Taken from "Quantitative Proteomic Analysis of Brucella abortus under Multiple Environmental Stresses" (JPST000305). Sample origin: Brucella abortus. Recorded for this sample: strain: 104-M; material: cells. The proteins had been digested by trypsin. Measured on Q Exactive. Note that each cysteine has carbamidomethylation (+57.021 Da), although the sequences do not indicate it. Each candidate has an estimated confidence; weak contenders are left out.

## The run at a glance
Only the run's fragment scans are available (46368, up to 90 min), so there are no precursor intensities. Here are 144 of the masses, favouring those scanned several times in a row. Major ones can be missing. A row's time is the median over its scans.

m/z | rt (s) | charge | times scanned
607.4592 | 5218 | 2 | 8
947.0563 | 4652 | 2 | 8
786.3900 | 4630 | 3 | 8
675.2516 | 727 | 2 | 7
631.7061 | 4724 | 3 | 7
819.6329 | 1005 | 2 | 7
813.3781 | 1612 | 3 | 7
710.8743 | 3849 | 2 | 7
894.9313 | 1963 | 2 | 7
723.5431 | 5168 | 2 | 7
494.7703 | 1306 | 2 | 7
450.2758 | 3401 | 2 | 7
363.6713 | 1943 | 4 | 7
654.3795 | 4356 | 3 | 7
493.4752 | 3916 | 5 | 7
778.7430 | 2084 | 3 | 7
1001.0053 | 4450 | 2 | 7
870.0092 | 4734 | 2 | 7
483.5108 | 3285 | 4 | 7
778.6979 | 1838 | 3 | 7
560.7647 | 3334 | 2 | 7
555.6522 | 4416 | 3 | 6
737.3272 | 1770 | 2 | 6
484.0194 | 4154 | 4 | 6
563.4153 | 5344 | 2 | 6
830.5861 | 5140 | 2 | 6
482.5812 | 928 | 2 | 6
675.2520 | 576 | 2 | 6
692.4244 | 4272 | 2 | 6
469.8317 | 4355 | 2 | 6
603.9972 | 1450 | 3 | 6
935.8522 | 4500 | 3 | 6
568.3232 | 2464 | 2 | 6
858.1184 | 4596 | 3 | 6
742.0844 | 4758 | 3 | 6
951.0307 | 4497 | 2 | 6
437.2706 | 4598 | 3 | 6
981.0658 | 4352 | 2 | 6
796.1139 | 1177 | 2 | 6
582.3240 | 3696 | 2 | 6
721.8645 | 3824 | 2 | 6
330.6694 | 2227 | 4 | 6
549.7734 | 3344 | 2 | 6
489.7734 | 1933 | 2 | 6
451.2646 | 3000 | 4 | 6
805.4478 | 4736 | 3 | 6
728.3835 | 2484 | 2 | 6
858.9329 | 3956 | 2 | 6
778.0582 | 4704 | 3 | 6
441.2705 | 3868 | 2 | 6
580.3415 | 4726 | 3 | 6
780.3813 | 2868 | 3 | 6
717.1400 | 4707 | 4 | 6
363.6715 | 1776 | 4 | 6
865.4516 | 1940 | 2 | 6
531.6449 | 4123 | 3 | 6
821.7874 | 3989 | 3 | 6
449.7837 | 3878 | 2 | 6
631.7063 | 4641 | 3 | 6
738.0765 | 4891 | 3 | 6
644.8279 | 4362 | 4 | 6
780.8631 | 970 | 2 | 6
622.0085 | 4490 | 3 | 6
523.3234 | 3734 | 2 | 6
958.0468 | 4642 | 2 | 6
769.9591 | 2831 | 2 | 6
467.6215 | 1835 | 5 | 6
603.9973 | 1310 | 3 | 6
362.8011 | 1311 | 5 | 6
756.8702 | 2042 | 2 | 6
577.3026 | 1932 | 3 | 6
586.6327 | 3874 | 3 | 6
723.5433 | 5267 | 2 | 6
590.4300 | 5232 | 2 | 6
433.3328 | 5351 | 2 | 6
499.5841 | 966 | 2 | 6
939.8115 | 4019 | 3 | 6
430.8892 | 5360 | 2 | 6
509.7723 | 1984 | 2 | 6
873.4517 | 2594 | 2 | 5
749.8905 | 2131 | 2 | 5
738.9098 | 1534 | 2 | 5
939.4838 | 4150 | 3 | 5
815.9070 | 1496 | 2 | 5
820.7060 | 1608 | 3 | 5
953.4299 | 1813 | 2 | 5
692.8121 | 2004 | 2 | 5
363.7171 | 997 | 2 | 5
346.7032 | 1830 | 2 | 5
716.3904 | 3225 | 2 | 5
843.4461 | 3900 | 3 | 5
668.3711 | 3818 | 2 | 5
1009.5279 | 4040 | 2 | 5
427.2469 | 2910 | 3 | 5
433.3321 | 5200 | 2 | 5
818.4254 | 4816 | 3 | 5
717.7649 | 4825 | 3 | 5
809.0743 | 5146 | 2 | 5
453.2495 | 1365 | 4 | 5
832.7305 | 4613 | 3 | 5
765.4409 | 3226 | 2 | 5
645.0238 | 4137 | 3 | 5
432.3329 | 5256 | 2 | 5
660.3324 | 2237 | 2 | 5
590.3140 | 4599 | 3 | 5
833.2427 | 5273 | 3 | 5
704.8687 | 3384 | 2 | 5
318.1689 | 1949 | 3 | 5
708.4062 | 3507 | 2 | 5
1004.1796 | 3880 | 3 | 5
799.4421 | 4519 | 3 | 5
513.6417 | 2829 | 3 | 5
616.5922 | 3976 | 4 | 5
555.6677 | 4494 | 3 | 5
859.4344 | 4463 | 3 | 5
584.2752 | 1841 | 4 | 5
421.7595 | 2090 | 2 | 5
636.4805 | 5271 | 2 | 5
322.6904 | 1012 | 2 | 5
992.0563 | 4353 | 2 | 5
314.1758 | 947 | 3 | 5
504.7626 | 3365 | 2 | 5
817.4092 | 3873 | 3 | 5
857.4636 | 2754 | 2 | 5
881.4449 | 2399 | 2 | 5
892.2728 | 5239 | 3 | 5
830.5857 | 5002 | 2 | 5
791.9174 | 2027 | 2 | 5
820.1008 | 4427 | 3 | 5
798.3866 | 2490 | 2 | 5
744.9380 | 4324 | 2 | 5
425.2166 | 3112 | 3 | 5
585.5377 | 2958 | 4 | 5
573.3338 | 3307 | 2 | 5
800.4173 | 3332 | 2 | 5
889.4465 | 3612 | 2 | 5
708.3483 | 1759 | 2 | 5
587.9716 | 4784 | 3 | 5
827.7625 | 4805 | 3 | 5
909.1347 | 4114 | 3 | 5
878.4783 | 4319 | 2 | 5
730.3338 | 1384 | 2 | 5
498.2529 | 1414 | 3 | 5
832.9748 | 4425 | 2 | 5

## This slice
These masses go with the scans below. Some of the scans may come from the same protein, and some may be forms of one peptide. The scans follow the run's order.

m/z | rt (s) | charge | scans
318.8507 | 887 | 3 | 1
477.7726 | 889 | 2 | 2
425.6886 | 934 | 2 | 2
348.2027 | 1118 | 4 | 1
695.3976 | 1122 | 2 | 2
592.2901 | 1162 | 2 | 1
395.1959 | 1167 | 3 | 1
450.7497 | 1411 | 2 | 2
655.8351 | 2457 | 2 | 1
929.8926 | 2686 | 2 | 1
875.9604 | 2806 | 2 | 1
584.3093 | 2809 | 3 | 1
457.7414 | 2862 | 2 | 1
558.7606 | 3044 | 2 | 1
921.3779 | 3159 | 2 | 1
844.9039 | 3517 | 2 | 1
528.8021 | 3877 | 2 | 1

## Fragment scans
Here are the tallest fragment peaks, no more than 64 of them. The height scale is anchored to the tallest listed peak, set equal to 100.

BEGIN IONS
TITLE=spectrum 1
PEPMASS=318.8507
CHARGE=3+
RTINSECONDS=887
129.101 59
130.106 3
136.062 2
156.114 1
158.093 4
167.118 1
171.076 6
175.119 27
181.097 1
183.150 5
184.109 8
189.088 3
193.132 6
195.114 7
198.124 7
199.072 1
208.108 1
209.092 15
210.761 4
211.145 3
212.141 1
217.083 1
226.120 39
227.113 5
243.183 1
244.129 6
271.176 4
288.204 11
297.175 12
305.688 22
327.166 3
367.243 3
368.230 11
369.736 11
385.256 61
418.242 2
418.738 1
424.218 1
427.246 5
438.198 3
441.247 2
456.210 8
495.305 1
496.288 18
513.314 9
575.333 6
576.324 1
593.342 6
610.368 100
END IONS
Matches:
1. TDKPQPLR, probability 99%
Protein: Purine nucleoside phosphorylase (BruAb1_1519, Q57BY7)
Ions assigned:
158.09	y1-17
175.12	y1
183.15	PL-28 internal
189.09	a2
193.13	y3(2+)
198.12	PQ-28 internal
199.07	b2-18
211.15	PL internal
217.08	b2
226.12	PQ internal
244.13	DK internal
271.18	y2-17
288.20	y2
297.18	y5-17(2+)
305.69	y5(2+)
327.17	b3-18
367.24	y3-18
368.23	y3-17
369.74	y6(2+)
385.26	y3
418.24	y7-18(2+)
418.74	y7-17(2+)
424.22	b4-18
427.25	y7(2+)
495.31	y4-18
496.29	y4-17
513.31	y4
593.34	y5-17
610.37	y5

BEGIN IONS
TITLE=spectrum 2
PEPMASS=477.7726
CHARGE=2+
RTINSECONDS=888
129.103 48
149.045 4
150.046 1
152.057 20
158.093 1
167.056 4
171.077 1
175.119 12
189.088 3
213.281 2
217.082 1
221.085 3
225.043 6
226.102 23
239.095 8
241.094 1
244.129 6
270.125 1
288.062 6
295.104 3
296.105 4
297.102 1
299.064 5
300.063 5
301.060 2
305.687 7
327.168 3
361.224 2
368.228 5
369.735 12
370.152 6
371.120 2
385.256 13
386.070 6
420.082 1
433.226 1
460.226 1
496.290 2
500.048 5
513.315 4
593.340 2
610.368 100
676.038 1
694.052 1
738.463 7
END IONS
Same neutral mass as scan 1, in a different charge state and at about the same time. Recurring here: scan 1's b2, y1, y3, y4, y5, y5(2+) and y6(2+).
Matches:
1. TDKPQPLR, probability 99%
Protein: Purine nucleoside phosphorylase (BruAb1_1519, Q57BY7)
Ions assigned:
158.09	y1-17
175.12	y1
189.09	a2
217.08	b2
244.13	DK internal
305.69	y5(2+)
327.17	b3-18
361.22	y6-17(2+)
368.23	y3-17
369.74	y6(2+)
385.26	y3
496.29	y4-17
513.32	y4
593.34	y5-17
610.37	y5
738.46	y6

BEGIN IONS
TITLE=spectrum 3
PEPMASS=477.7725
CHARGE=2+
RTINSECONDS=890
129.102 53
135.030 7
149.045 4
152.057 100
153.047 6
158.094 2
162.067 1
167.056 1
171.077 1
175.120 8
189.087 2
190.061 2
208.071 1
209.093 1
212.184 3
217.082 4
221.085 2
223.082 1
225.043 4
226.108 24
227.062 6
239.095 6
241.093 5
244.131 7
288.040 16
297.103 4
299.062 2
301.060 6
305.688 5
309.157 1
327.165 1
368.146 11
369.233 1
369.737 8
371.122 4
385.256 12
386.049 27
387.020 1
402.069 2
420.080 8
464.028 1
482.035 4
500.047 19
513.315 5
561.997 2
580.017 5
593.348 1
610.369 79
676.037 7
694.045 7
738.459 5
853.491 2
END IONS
The same neutral mass as scan 1, in a different charge state and at about the same time. Recurring here: that scan's b2, y1, y3, y4, y5, y5(2+) and y6(2+).
Matches:
1. TDKPQPLR, probability 99%
Protein: Purine nucleoside phosphorylase (BruAb1_1519, Q57BY7)
Ions assigned:
158.09	y1-17
175.12	y1
189.09	a2
217.08	b2
305.69	y5(2+)
327.17	b3-18
369.74	y6(2+)
385.26	y3
513.32	y4
593.35	y5-17
610.37	y5
738.46	y6
853.49	y7

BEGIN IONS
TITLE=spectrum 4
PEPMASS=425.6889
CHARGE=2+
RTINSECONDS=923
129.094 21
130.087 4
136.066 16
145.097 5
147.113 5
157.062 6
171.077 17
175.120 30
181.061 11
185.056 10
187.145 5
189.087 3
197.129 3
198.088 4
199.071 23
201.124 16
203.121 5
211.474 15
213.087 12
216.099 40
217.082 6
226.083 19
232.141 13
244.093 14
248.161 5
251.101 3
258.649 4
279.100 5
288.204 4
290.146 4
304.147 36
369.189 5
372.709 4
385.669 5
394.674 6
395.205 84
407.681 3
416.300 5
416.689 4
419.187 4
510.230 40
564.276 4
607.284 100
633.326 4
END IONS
Matches:
1. NEPDYGR, probability 99%
Protein: Purine nucleoside phosphorylase (BruAb1_1519, Q57BY7)
Ions assigned:
175.12	y1
213.09	PD internal
216.10	a2
226.08	b2-18
232.14	y2
244.09	b2
279.10	DY internal
304.15	y5(2+)
395.21	y3
510.23	y4
607.28	y5

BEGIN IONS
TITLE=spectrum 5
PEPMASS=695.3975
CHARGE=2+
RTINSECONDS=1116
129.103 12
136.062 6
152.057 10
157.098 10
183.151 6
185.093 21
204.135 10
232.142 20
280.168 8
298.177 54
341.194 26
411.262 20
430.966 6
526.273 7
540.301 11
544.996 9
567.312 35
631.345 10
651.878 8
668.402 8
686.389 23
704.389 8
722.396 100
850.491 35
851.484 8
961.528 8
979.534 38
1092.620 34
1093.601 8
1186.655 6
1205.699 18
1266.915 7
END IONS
Matches:
1. SPLLEKPVGQHGK, probability 99%
Protein: Purine nucleoside phosphorylase (BruAb1_1519, Q57BY7)
Ions assigned:
129.10	y1-18
157.10	a2
185.09	b2
204.14	y2
280.17	b3-18
298.18	b3
341.19	y3
411.26	b4
526.27	y5
540.30	b5
651.88	y12(2+)
668.40	b6
686.39	p-18(2+)
722.40	y7
850.49	y8
961.53	y9-18
979.53	y9
1092.62	y10
1186.66	b11
1205.70	y11

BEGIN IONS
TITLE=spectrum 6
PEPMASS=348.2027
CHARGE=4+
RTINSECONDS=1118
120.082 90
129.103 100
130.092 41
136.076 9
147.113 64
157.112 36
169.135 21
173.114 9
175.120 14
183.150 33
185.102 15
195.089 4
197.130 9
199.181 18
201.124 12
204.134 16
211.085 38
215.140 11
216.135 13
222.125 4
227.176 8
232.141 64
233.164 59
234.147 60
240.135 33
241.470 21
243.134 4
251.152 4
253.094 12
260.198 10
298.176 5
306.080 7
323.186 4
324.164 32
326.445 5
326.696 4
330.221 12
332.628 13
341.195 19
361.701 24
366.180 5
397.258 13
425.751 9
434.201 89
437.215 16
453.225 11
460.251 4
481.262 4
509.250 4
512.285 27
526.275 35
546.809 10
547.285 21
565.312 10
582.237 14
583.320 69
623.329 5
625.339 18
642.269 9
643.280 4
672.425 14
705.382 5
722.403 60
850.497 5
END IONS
Same neutral mass as scan 5, in a different charge state and at about the same time. The peaks in common include scan 5's b3, y2, y3, y5, y7 and y8.
Matches:
1. SPLLEKPVGQHGK, probability 99%
Protein: Purine nucleoside phosphorylase (BruAb1_1519, Q57BY7)
Ions assigned:
129.10	y1-18
147.11	y1
204.13	y2
241.47	y7(3+)
298.18	b3
323.19	y3-18
324.16	y3-17
326.45	y12(4+)
326.70	y12(4+) M+1
341.20	y3
361.70	y7(2+)
425.75	y8(2+)
481.26	y9-18(2+)
509.25	y5-17
526.28	y5
546.81	y10(2+)
625.34	y6
722.40	y7
850.50	y8

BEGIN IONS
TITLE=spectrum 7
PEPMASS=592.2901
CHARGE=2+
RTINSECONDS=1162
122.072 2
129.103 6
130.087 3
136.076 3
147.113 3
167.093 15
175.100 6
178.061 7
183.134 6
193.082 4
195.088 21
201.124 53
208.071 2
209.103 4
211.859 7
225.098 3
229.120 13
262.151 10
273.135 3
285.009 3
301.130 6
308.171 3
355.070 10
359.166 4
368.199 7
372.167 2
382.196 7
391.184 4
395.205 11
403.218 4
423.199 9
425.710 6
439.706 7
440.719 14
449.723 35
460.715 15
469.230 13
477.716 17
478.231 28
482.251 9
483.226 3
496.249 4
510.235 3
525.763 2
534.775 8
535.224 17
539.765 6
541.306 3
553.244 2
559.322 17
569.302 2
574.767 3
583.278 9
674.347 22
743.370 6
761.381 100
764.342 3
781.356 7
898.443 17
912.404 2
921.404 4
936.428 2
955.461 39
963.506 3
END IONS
Matches:
1. DLGHSDRPISS, probability 99%
Protein: Uncharacterized protein (BruAb2_0977, Q576S7)
Ions assigned:
167.09	GH-28 internal
193.08	y2
195.09	GH internal
201.12	a2
225.10	HS internal
229.12	b2
308.17	LGH internal
359.17	SDR internal
391.18	b7(2+)
395.21	a4
403.22	y4
423.20	b4
439.71	b8(2+)
440.72	y8-18(2+)
449.72	y8(2+)
469.23	y9-18(2+)
478.23	y9(2+)
496.25	b9(2+)
510.24	b5
525.76	y10-18(2+)
534.78	y10(2+)
539.77	b10(2+)
541.31	y5-18
559.32	y5
583.28	p-18(2+)
674.35	y6
743.37	y7-18
761.38	y7
764.34	b7-17
781.36	b7
898.44	y8
955.46	y9

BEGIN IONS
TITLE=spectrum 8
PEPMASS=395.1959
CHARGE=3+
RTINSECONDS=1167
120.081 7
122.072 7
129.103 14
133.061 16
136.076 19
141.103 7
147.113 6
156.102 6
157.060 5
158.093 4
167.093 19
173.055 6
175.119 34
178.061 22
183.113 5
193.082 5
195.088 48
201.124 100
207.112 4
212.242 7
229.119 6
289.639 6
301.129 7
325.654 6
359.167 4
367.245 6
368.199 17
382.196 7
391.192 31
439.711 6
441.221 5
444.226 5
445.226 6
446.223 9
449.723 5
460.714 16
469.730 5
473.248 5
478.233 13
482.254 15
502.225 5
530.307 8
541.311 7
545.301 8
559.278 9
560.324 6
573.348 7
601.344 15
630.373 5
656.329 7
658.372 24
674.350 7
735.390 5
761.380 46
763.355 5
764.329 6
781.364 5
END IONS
The same neutral mass as scan 7, at another charge and at about the same time. The peaks in common include scan 7's b2, b7, b8(2+), y2, y6, y7, y8(2+) and y9(2+).
Matches:
1. DLGHSDRPISS, probability 99%
Protein: Uncharacterized protein (BruAb2_0977, Q576S7)
Ions assigned:
193.08	y2
201.12	a2
229.12	b2
359.17	SDR internal
367.25	RPI internal
439.71	b8(2+)
449.72	y8(2+)
478.23	y9(2+)
541.31	y5-18
674.35	y6
761.38	y7
763.36	b7-18
764.33	b7-17
781.36	b7

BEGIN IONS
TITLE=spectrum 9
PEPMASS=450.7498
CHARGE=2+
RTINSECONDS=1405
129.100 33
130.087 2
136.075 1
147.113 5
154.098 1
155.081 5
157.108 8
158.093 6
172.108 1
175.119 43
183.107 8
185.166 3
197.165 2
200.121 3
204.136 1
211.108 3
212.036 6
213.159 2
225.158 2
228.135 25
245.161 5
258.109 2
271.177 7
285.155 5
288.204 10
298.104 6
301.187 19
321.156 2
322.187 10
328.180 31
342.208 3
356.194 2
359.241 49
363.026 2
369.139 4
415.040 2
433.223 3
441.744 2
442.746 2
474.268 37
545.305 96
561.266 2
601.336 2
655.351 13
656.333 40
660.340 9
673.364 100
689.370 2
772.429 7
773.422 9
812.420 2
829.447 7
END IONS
Matches:
1. AGVQADALR, probability 99%
Protein: Purine nucleoside phosphorylase (BruAb1_1519, Q57BY7)
Ions assigned:
157.11	y1-18
158.09	y1-17
175.12	y1
228.14	b3
258.11	ADA internal
271.18	y2-17
285.16	GVQ internal
288.20	y2
328.18	y6-18(2+)
356.19	b4
359.24	y3
441.74	p-18(2+)
474.27	y4
545.31	y5
655.35	y6-18
656.33	y6-17
673.36	y6
772.43	y7
812.42	y8-17
829.45	y8

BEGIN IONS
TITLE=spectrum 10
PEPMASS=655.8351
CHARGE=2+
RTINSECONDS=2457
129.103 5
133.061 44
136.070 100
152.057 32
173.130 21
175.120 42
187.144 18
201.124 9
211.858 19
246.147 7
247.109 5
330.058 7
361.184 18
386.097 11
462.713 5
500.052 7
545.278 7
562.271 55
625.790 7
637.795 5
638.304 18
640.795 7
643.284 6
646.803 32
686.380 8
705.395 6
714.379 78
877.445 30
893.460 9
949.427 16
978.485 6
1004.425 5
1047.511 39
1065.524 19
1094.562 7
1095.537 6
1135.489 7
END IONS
Matches:
1. KGGVSDGIYTSLN, probability 90%
Protein: Purine nucleoside phosphorylase (BruAb1_1519, Q57BY7)
Ions assigned:
133.06	y1
246.15	y2
686.38	a8
714.38	b8
877.45	b9
978.49	b10
1047.51	b11-18
1065.52	b11

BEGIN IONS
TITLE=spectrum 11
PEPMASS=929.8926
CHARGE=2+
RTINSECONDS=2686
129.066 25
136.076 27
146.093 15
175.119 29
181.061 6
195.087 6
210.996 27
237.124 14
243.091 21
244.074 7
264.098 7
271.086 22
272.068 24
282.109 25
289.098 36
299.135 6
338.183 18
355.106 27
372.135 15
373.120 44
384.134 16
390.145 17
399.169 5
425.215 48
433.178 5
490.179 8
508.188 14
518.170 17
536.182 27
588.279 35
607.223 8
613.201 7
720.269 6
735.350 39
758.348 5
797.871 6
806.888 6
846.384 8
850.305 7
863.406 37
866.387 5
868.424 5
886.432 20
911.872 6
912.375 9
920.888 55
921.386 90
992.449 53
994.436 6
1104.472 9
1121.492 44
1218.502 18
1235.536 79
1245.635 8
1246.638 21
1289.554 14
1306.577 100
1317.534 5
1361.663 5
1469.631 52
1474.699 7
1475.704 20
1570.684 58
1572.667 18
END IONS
Matches:
1. QCTYANEEQFYSYR, probability 99%
Protein: Purine nucleoside phosphorylase (BruAb1_1519, Q57BY7)
Ions assigned:
136.08	immonium Y
175.12	y1
271.09	b2-18
272.07	b2-17
289.10	b2
338.18	y2
372.14	b3-18
373.12	b3-17
390.15	b3
425.22	y3
536.18	b4-17
588.28	y4
607.22	b5-17
735.35	y5
846.38	y6-17
850.31	b7-17
863.41	y6
920.89	p-18(2+)
921.39	p-18(2+) M+1
992.45	y7
1104.47	y8-17
1121.49	y8
1218.50	y9-17
1235.54	y9
1289.55	y10-17
1306.58	y10
1469.63	y11
1570.68	y12

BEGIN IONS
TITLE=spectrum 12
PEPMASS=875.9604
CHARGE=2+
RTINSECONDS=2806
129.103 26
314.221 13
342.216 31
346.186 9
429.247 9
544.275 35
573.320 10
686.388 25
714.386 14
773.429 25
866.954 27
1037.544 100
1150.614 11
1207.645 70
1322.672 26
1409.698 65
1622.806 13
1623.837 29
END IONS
Against scan 10, this peptide measures about 440.25 Da heavier. The peaks in common include scan 10's b8. Shifted by that mass: scan 10's y1 to 573.32 (y5 here), y2 to 686.39 (y6 here).
Matches:
1. KGGVSDGIYTSLNIGNR, probability 99%
Protein: Purine nucleoside phosphorylase (BruAb1_1519, Q57BY7)
Ions assigned:
314.22	a4
342.22	b4
346.19	y3
429.25	b5
544.28	b6
573.32	y5
686.39	y6
714.39	b8
773.43	y7
866.95	p-18(2+)
1037.54	y9
1150.61	y10
1207.65	y11
1322.67	y12
1409.70	y13
1622.81	y16

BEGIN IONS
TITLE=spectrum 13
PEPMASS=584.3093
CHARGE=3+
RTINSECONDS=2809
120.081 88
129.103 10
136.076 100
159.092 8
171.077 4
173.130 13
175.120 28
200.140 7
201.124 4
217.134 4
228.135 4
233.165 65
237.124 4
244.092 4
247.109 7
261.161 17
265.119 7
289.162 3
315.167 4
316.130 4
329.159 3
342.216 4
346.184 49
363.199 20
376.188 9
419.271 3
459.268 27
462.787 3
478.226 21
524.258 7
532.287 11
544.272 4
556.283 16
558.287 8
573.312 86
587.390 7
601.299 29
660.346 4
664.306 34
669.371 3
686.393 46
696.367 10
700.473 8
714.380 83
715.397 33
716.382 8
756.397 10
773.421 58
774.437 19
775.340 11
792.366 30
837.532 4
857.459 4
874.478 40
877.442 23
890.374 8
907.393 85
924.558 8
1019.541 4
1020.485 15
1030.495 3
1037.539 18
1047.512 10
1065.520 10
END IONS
Same neutral mass as scan 12, at another charge and at about the same time. The peaks in common include that scan's b4, b6, b8, y3, y5, y6, y7 and y9.
Matches:
1. KGGVSDGIYTSLNIGNR, probability 99%
Protein: Purine nucleoside phosphorylase (BruAb1_1519, Q57BY7)
Ions assigned:
136.08	immonium Y
173.13	SL-28 internal
175.12	y1
200.14	LN-28 internal
201.12	SL internal
228.14	LN internal
237.12	YT-28 internal
247.11	YT-18 internal
265.12	YT internal
289.16	y2
315.17	SLN internal
329.16	y3-17
342.22	b4
346.18	y3
459.27	y4
524.26	b11-18(2+)
544.27	b6
556.28	y5-17
573.31	y5
601.30	b7
669.37	y6-17
686.39	y6
696.37	b8-18
714.38	b8
756.40	y7-17
773.42	y7
857.46	y8-17
874.48	y8
877.44	b9
1019.54	y9-18
1037.54	y9
1047.51	b11-18
1065.52	b11
Looks chimeric with: FLDQWDTSR (2+, m/z 584.28): b2 261.16, y3 363.20, b3 376.19, y4 478.23, y5 664.31, y6 792.37, y7 907.39

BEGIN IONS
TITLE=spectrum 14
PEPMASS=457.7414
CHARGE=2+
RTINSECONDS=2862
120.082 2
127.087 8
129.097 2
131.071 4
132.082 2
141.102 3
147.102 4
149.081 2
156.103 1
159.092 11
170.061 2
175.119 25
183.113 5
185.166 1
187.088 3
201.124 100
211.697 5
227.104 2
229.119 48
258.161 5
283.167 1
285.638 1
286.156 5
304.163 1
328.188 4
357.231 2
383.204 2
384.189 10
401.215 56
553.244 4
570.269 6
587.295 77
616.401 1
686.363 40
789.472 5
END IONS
Matches:
1. DLVWPER, probability 99%
Protein: Uncharacterized protein (BruAb2_0977, Q576S7)
Ions assigned:
159.09	immonium W
175.12	y1
201.12	a2
227.10	PE internal
229.12	b2
258.16	VW-28 internal
285.64	y4-17(2+)
286.16	VW internal
304.16	y2
328.19	b3
383.20	y3-18
384.19	y3-17
401.22	y3
570.27	y4-17
587.30	y4
686.36	y5

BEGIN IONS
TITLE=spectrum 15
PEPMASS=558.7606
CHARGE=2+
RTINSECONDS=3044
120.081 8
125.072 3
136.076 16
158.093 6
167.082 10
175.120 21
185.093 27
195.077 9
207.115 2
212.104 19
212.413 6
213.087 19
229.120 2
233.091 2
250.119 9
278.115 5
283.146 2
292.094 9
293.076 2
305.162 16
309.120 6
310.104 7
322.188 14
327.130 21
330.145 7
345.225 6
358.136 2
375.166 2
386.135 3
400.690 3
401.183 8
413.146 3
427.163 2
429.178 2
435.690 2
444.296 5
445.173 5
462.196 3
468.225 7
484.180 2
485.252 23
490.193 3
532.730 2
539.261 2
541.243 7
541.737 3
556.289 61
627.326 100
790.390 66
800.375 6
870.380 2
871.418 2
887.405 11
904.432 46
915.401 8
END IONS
Matches:
1. DPNYAAYFR, probability 99%
Protein: Purine nucleoside phosphorylase (BruAb1_1519, Q57BY7)
Ions assigned:
120.08	immonium F
136.08	immonium Y
158.09	y1-17
175.12	y1
185.09	a2
195.08	b2-18
212.10	PN internal
213.09	b2
250.12	NY-28 internal
278.12	NY internal
305.16	y2-17
309.12	b3-18
310.10	b3-17
322.19	y2
327.13	b3
375.17	PNY internal
462.20	a4
468.23	y3-17
485.25	y3
490.19	b4
539.26	y4-17
556.29	y4
627.33	y5
790.39	y6
887.41	y7-17
904.43	y7

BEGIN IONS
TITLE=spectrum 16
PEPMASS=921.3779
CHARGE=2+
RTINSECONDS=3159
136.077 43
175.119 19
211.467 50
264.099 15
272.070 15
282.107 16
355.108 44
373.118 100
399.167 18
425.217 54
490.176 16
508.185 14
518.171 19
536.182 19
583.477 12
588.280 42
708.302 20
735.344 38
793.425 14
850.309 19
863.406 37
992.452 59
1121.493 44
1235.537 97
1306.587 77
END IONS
Against scan 11, this peptide measures about 17.03 Da lighter. The peaks in common include that scan's y3, y4, y5, y6, y7, y8, y9 and y10. Moved by the same mass: scan 11's b2 to 272.07, b3 to 373.12.
Matches:
1. (-17.03)-QCTYANEEQFYSYR, probability 99%
Protein: Purine nucleoside phosphorylase (BruAb1_1519, Q57BY7)
Ions assigned:
136.08	immonium Y
175.12	y1
272.07	b2
355.11	b3-18
373.12	b3
425.22	y3
508.19	a4
518.17	b4-18
536.18	b4
588.28	y4
735.34	y5
850.31	b7
863.41	y6
992.45	y7
1121.49	y8
1235.54	y9
1306.59	y10

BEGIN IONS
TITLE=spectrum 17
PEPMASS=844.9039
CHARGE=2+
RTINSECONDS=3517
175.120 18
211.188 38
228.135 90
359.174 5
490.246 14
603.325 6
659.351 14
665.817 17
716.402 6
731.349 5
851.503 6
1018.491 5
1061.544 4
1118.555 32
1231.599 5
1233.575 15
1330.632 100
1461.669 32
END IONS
Matches:
1. VQMPDGSEELIWER, probability 99%
Protein: Uncharacterized protein (BruAb2_0977, Q576S7)
Ions assigned:
175.12	y1
228.14	b2
359.17	b3
490.25	y3
603.33	y4
665.82	y11(2+)
716.40	y5
731.35	y12(2+)
1061.54	y8
1118.56	y9
1233.58	y10
1330.63	y11
1461.67	y12

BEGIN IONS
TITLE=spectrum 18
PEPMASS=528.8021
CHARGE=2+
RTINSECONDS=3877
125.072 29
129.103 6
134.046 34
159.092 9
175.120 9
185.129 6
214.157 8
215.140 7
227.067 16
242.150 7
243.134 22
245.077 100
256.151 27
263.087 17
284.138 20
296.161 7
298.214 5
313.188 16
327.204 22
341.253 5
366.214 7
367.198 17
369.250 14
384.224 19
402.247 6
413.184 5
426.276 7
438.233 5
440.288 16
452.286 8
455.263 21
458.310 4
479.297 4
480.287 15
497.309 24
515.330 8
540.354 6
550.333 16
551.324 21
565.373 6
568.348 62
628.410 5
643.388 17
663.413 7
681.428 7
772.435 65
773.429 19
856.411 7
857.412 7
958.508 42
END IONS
Matches:
1. QIAAIAIIED, probability 99%
Protein: Purine nucleoside phosphorylase (BruAb1_1519, Q57BY7)
Ions assigned:
134.05	y1
185.13	IA internal
214.16	a2
215.14	IE-28 internal
242.15	b2
243.13	IE internal
245.08	y2-18
263.09	y2
296.16	b3-17
298.21	IAI internal
313.19	b3
327.20	AAIA internal
366.21	b4-18
367.20	b4-17
369.25	IAAI internal
384.22	b4
479.30	b5-18
480.29	b5-17
497.31	b5
540.35	a6
550.33	b6-18
551.32	b6-17
568.35	b6
663.41	b7-18
681.43	b7

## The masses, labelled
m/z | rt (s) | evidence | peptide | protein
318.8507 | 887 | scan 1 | TDKPQPLR | Purine nucleoside phosphorylase (Q57BY7)
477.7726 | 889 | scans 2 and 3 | TDKPQPLR | Purine nucleoside phosphorylase (Q57BY7)
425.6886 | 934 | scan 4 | NEPDYGR | Purine nucleoside phosphorylase (Q57BY7)
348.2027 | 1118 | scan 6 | SPLLEKPVGQHGK | Purine nucleoside phosphorylase (Q57BY7)
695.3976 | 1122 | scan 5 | SPLLEKPVGQHGK | Purine nucleoside phosphorylase (Q57BY7)
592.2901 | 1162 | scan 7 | DLGHSDRPISS | Uncharacterized protein (Q576S7)
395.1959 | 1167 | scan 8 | DLGHSDRPISS | Uncharacterized protein (Q576S7)
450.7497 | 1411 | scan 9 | AGVQADALR | Purine nucleoside phosphorylase (Q57BY7)
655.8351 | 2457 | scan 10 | KGGVSDGIYTSLN | Purine nucleoside phosphorylase (Q57BY7)
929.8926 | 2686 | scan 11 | QCTYANEEQFYSYR | Purine nucleoside phosphorylase (Q57BY7)
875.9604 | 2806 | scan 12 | KGGVSDGIYTSLNIGNR | Purine nucleoside phosphorylase (Q57BY7)
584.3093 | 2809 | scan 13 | KGGVSDGIYTSLNIGNR | Purine nucleoside phosphorylase (Q57BY7)
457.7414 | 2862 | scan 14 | DLVWPER | Uncharacterized protein (Q576S7)
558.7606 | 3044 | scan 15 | DPNYAAYFR | Purine nucleoside phosphorylase (Q57BY7)
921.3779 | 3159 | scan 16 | (-17.03)-QCTYANEEQFYSYR | Purine nucleoside phosphorylase (Q57BY7)
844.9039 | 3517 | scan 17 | VQMPDGSEELIWER | Uncharacterized protein (Q576S7)
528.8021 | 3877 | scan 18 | QIAAIAIIED | Purine nucleoside phosphorylase (Q57BY7)

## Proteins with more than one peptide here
- Scans 1, 2, 3, 4, 5, 6, 9, 10, 11, 12, 13, 15, 16 and 18: 9 peptides of Purine nucleoside phosphorylase (BruAb1_1519, Q57BY7). These scans cover residues 2-22, 32-48, 190-198, 221-243 and 249-265 of its 265 residues.
- Scans 7, 8, 14 and 17: 3 peptides of Uncharacterized protein (BruAb2_0977, Q576S7). These scans cover residues 53-66 and 84-101 of its 101 residues.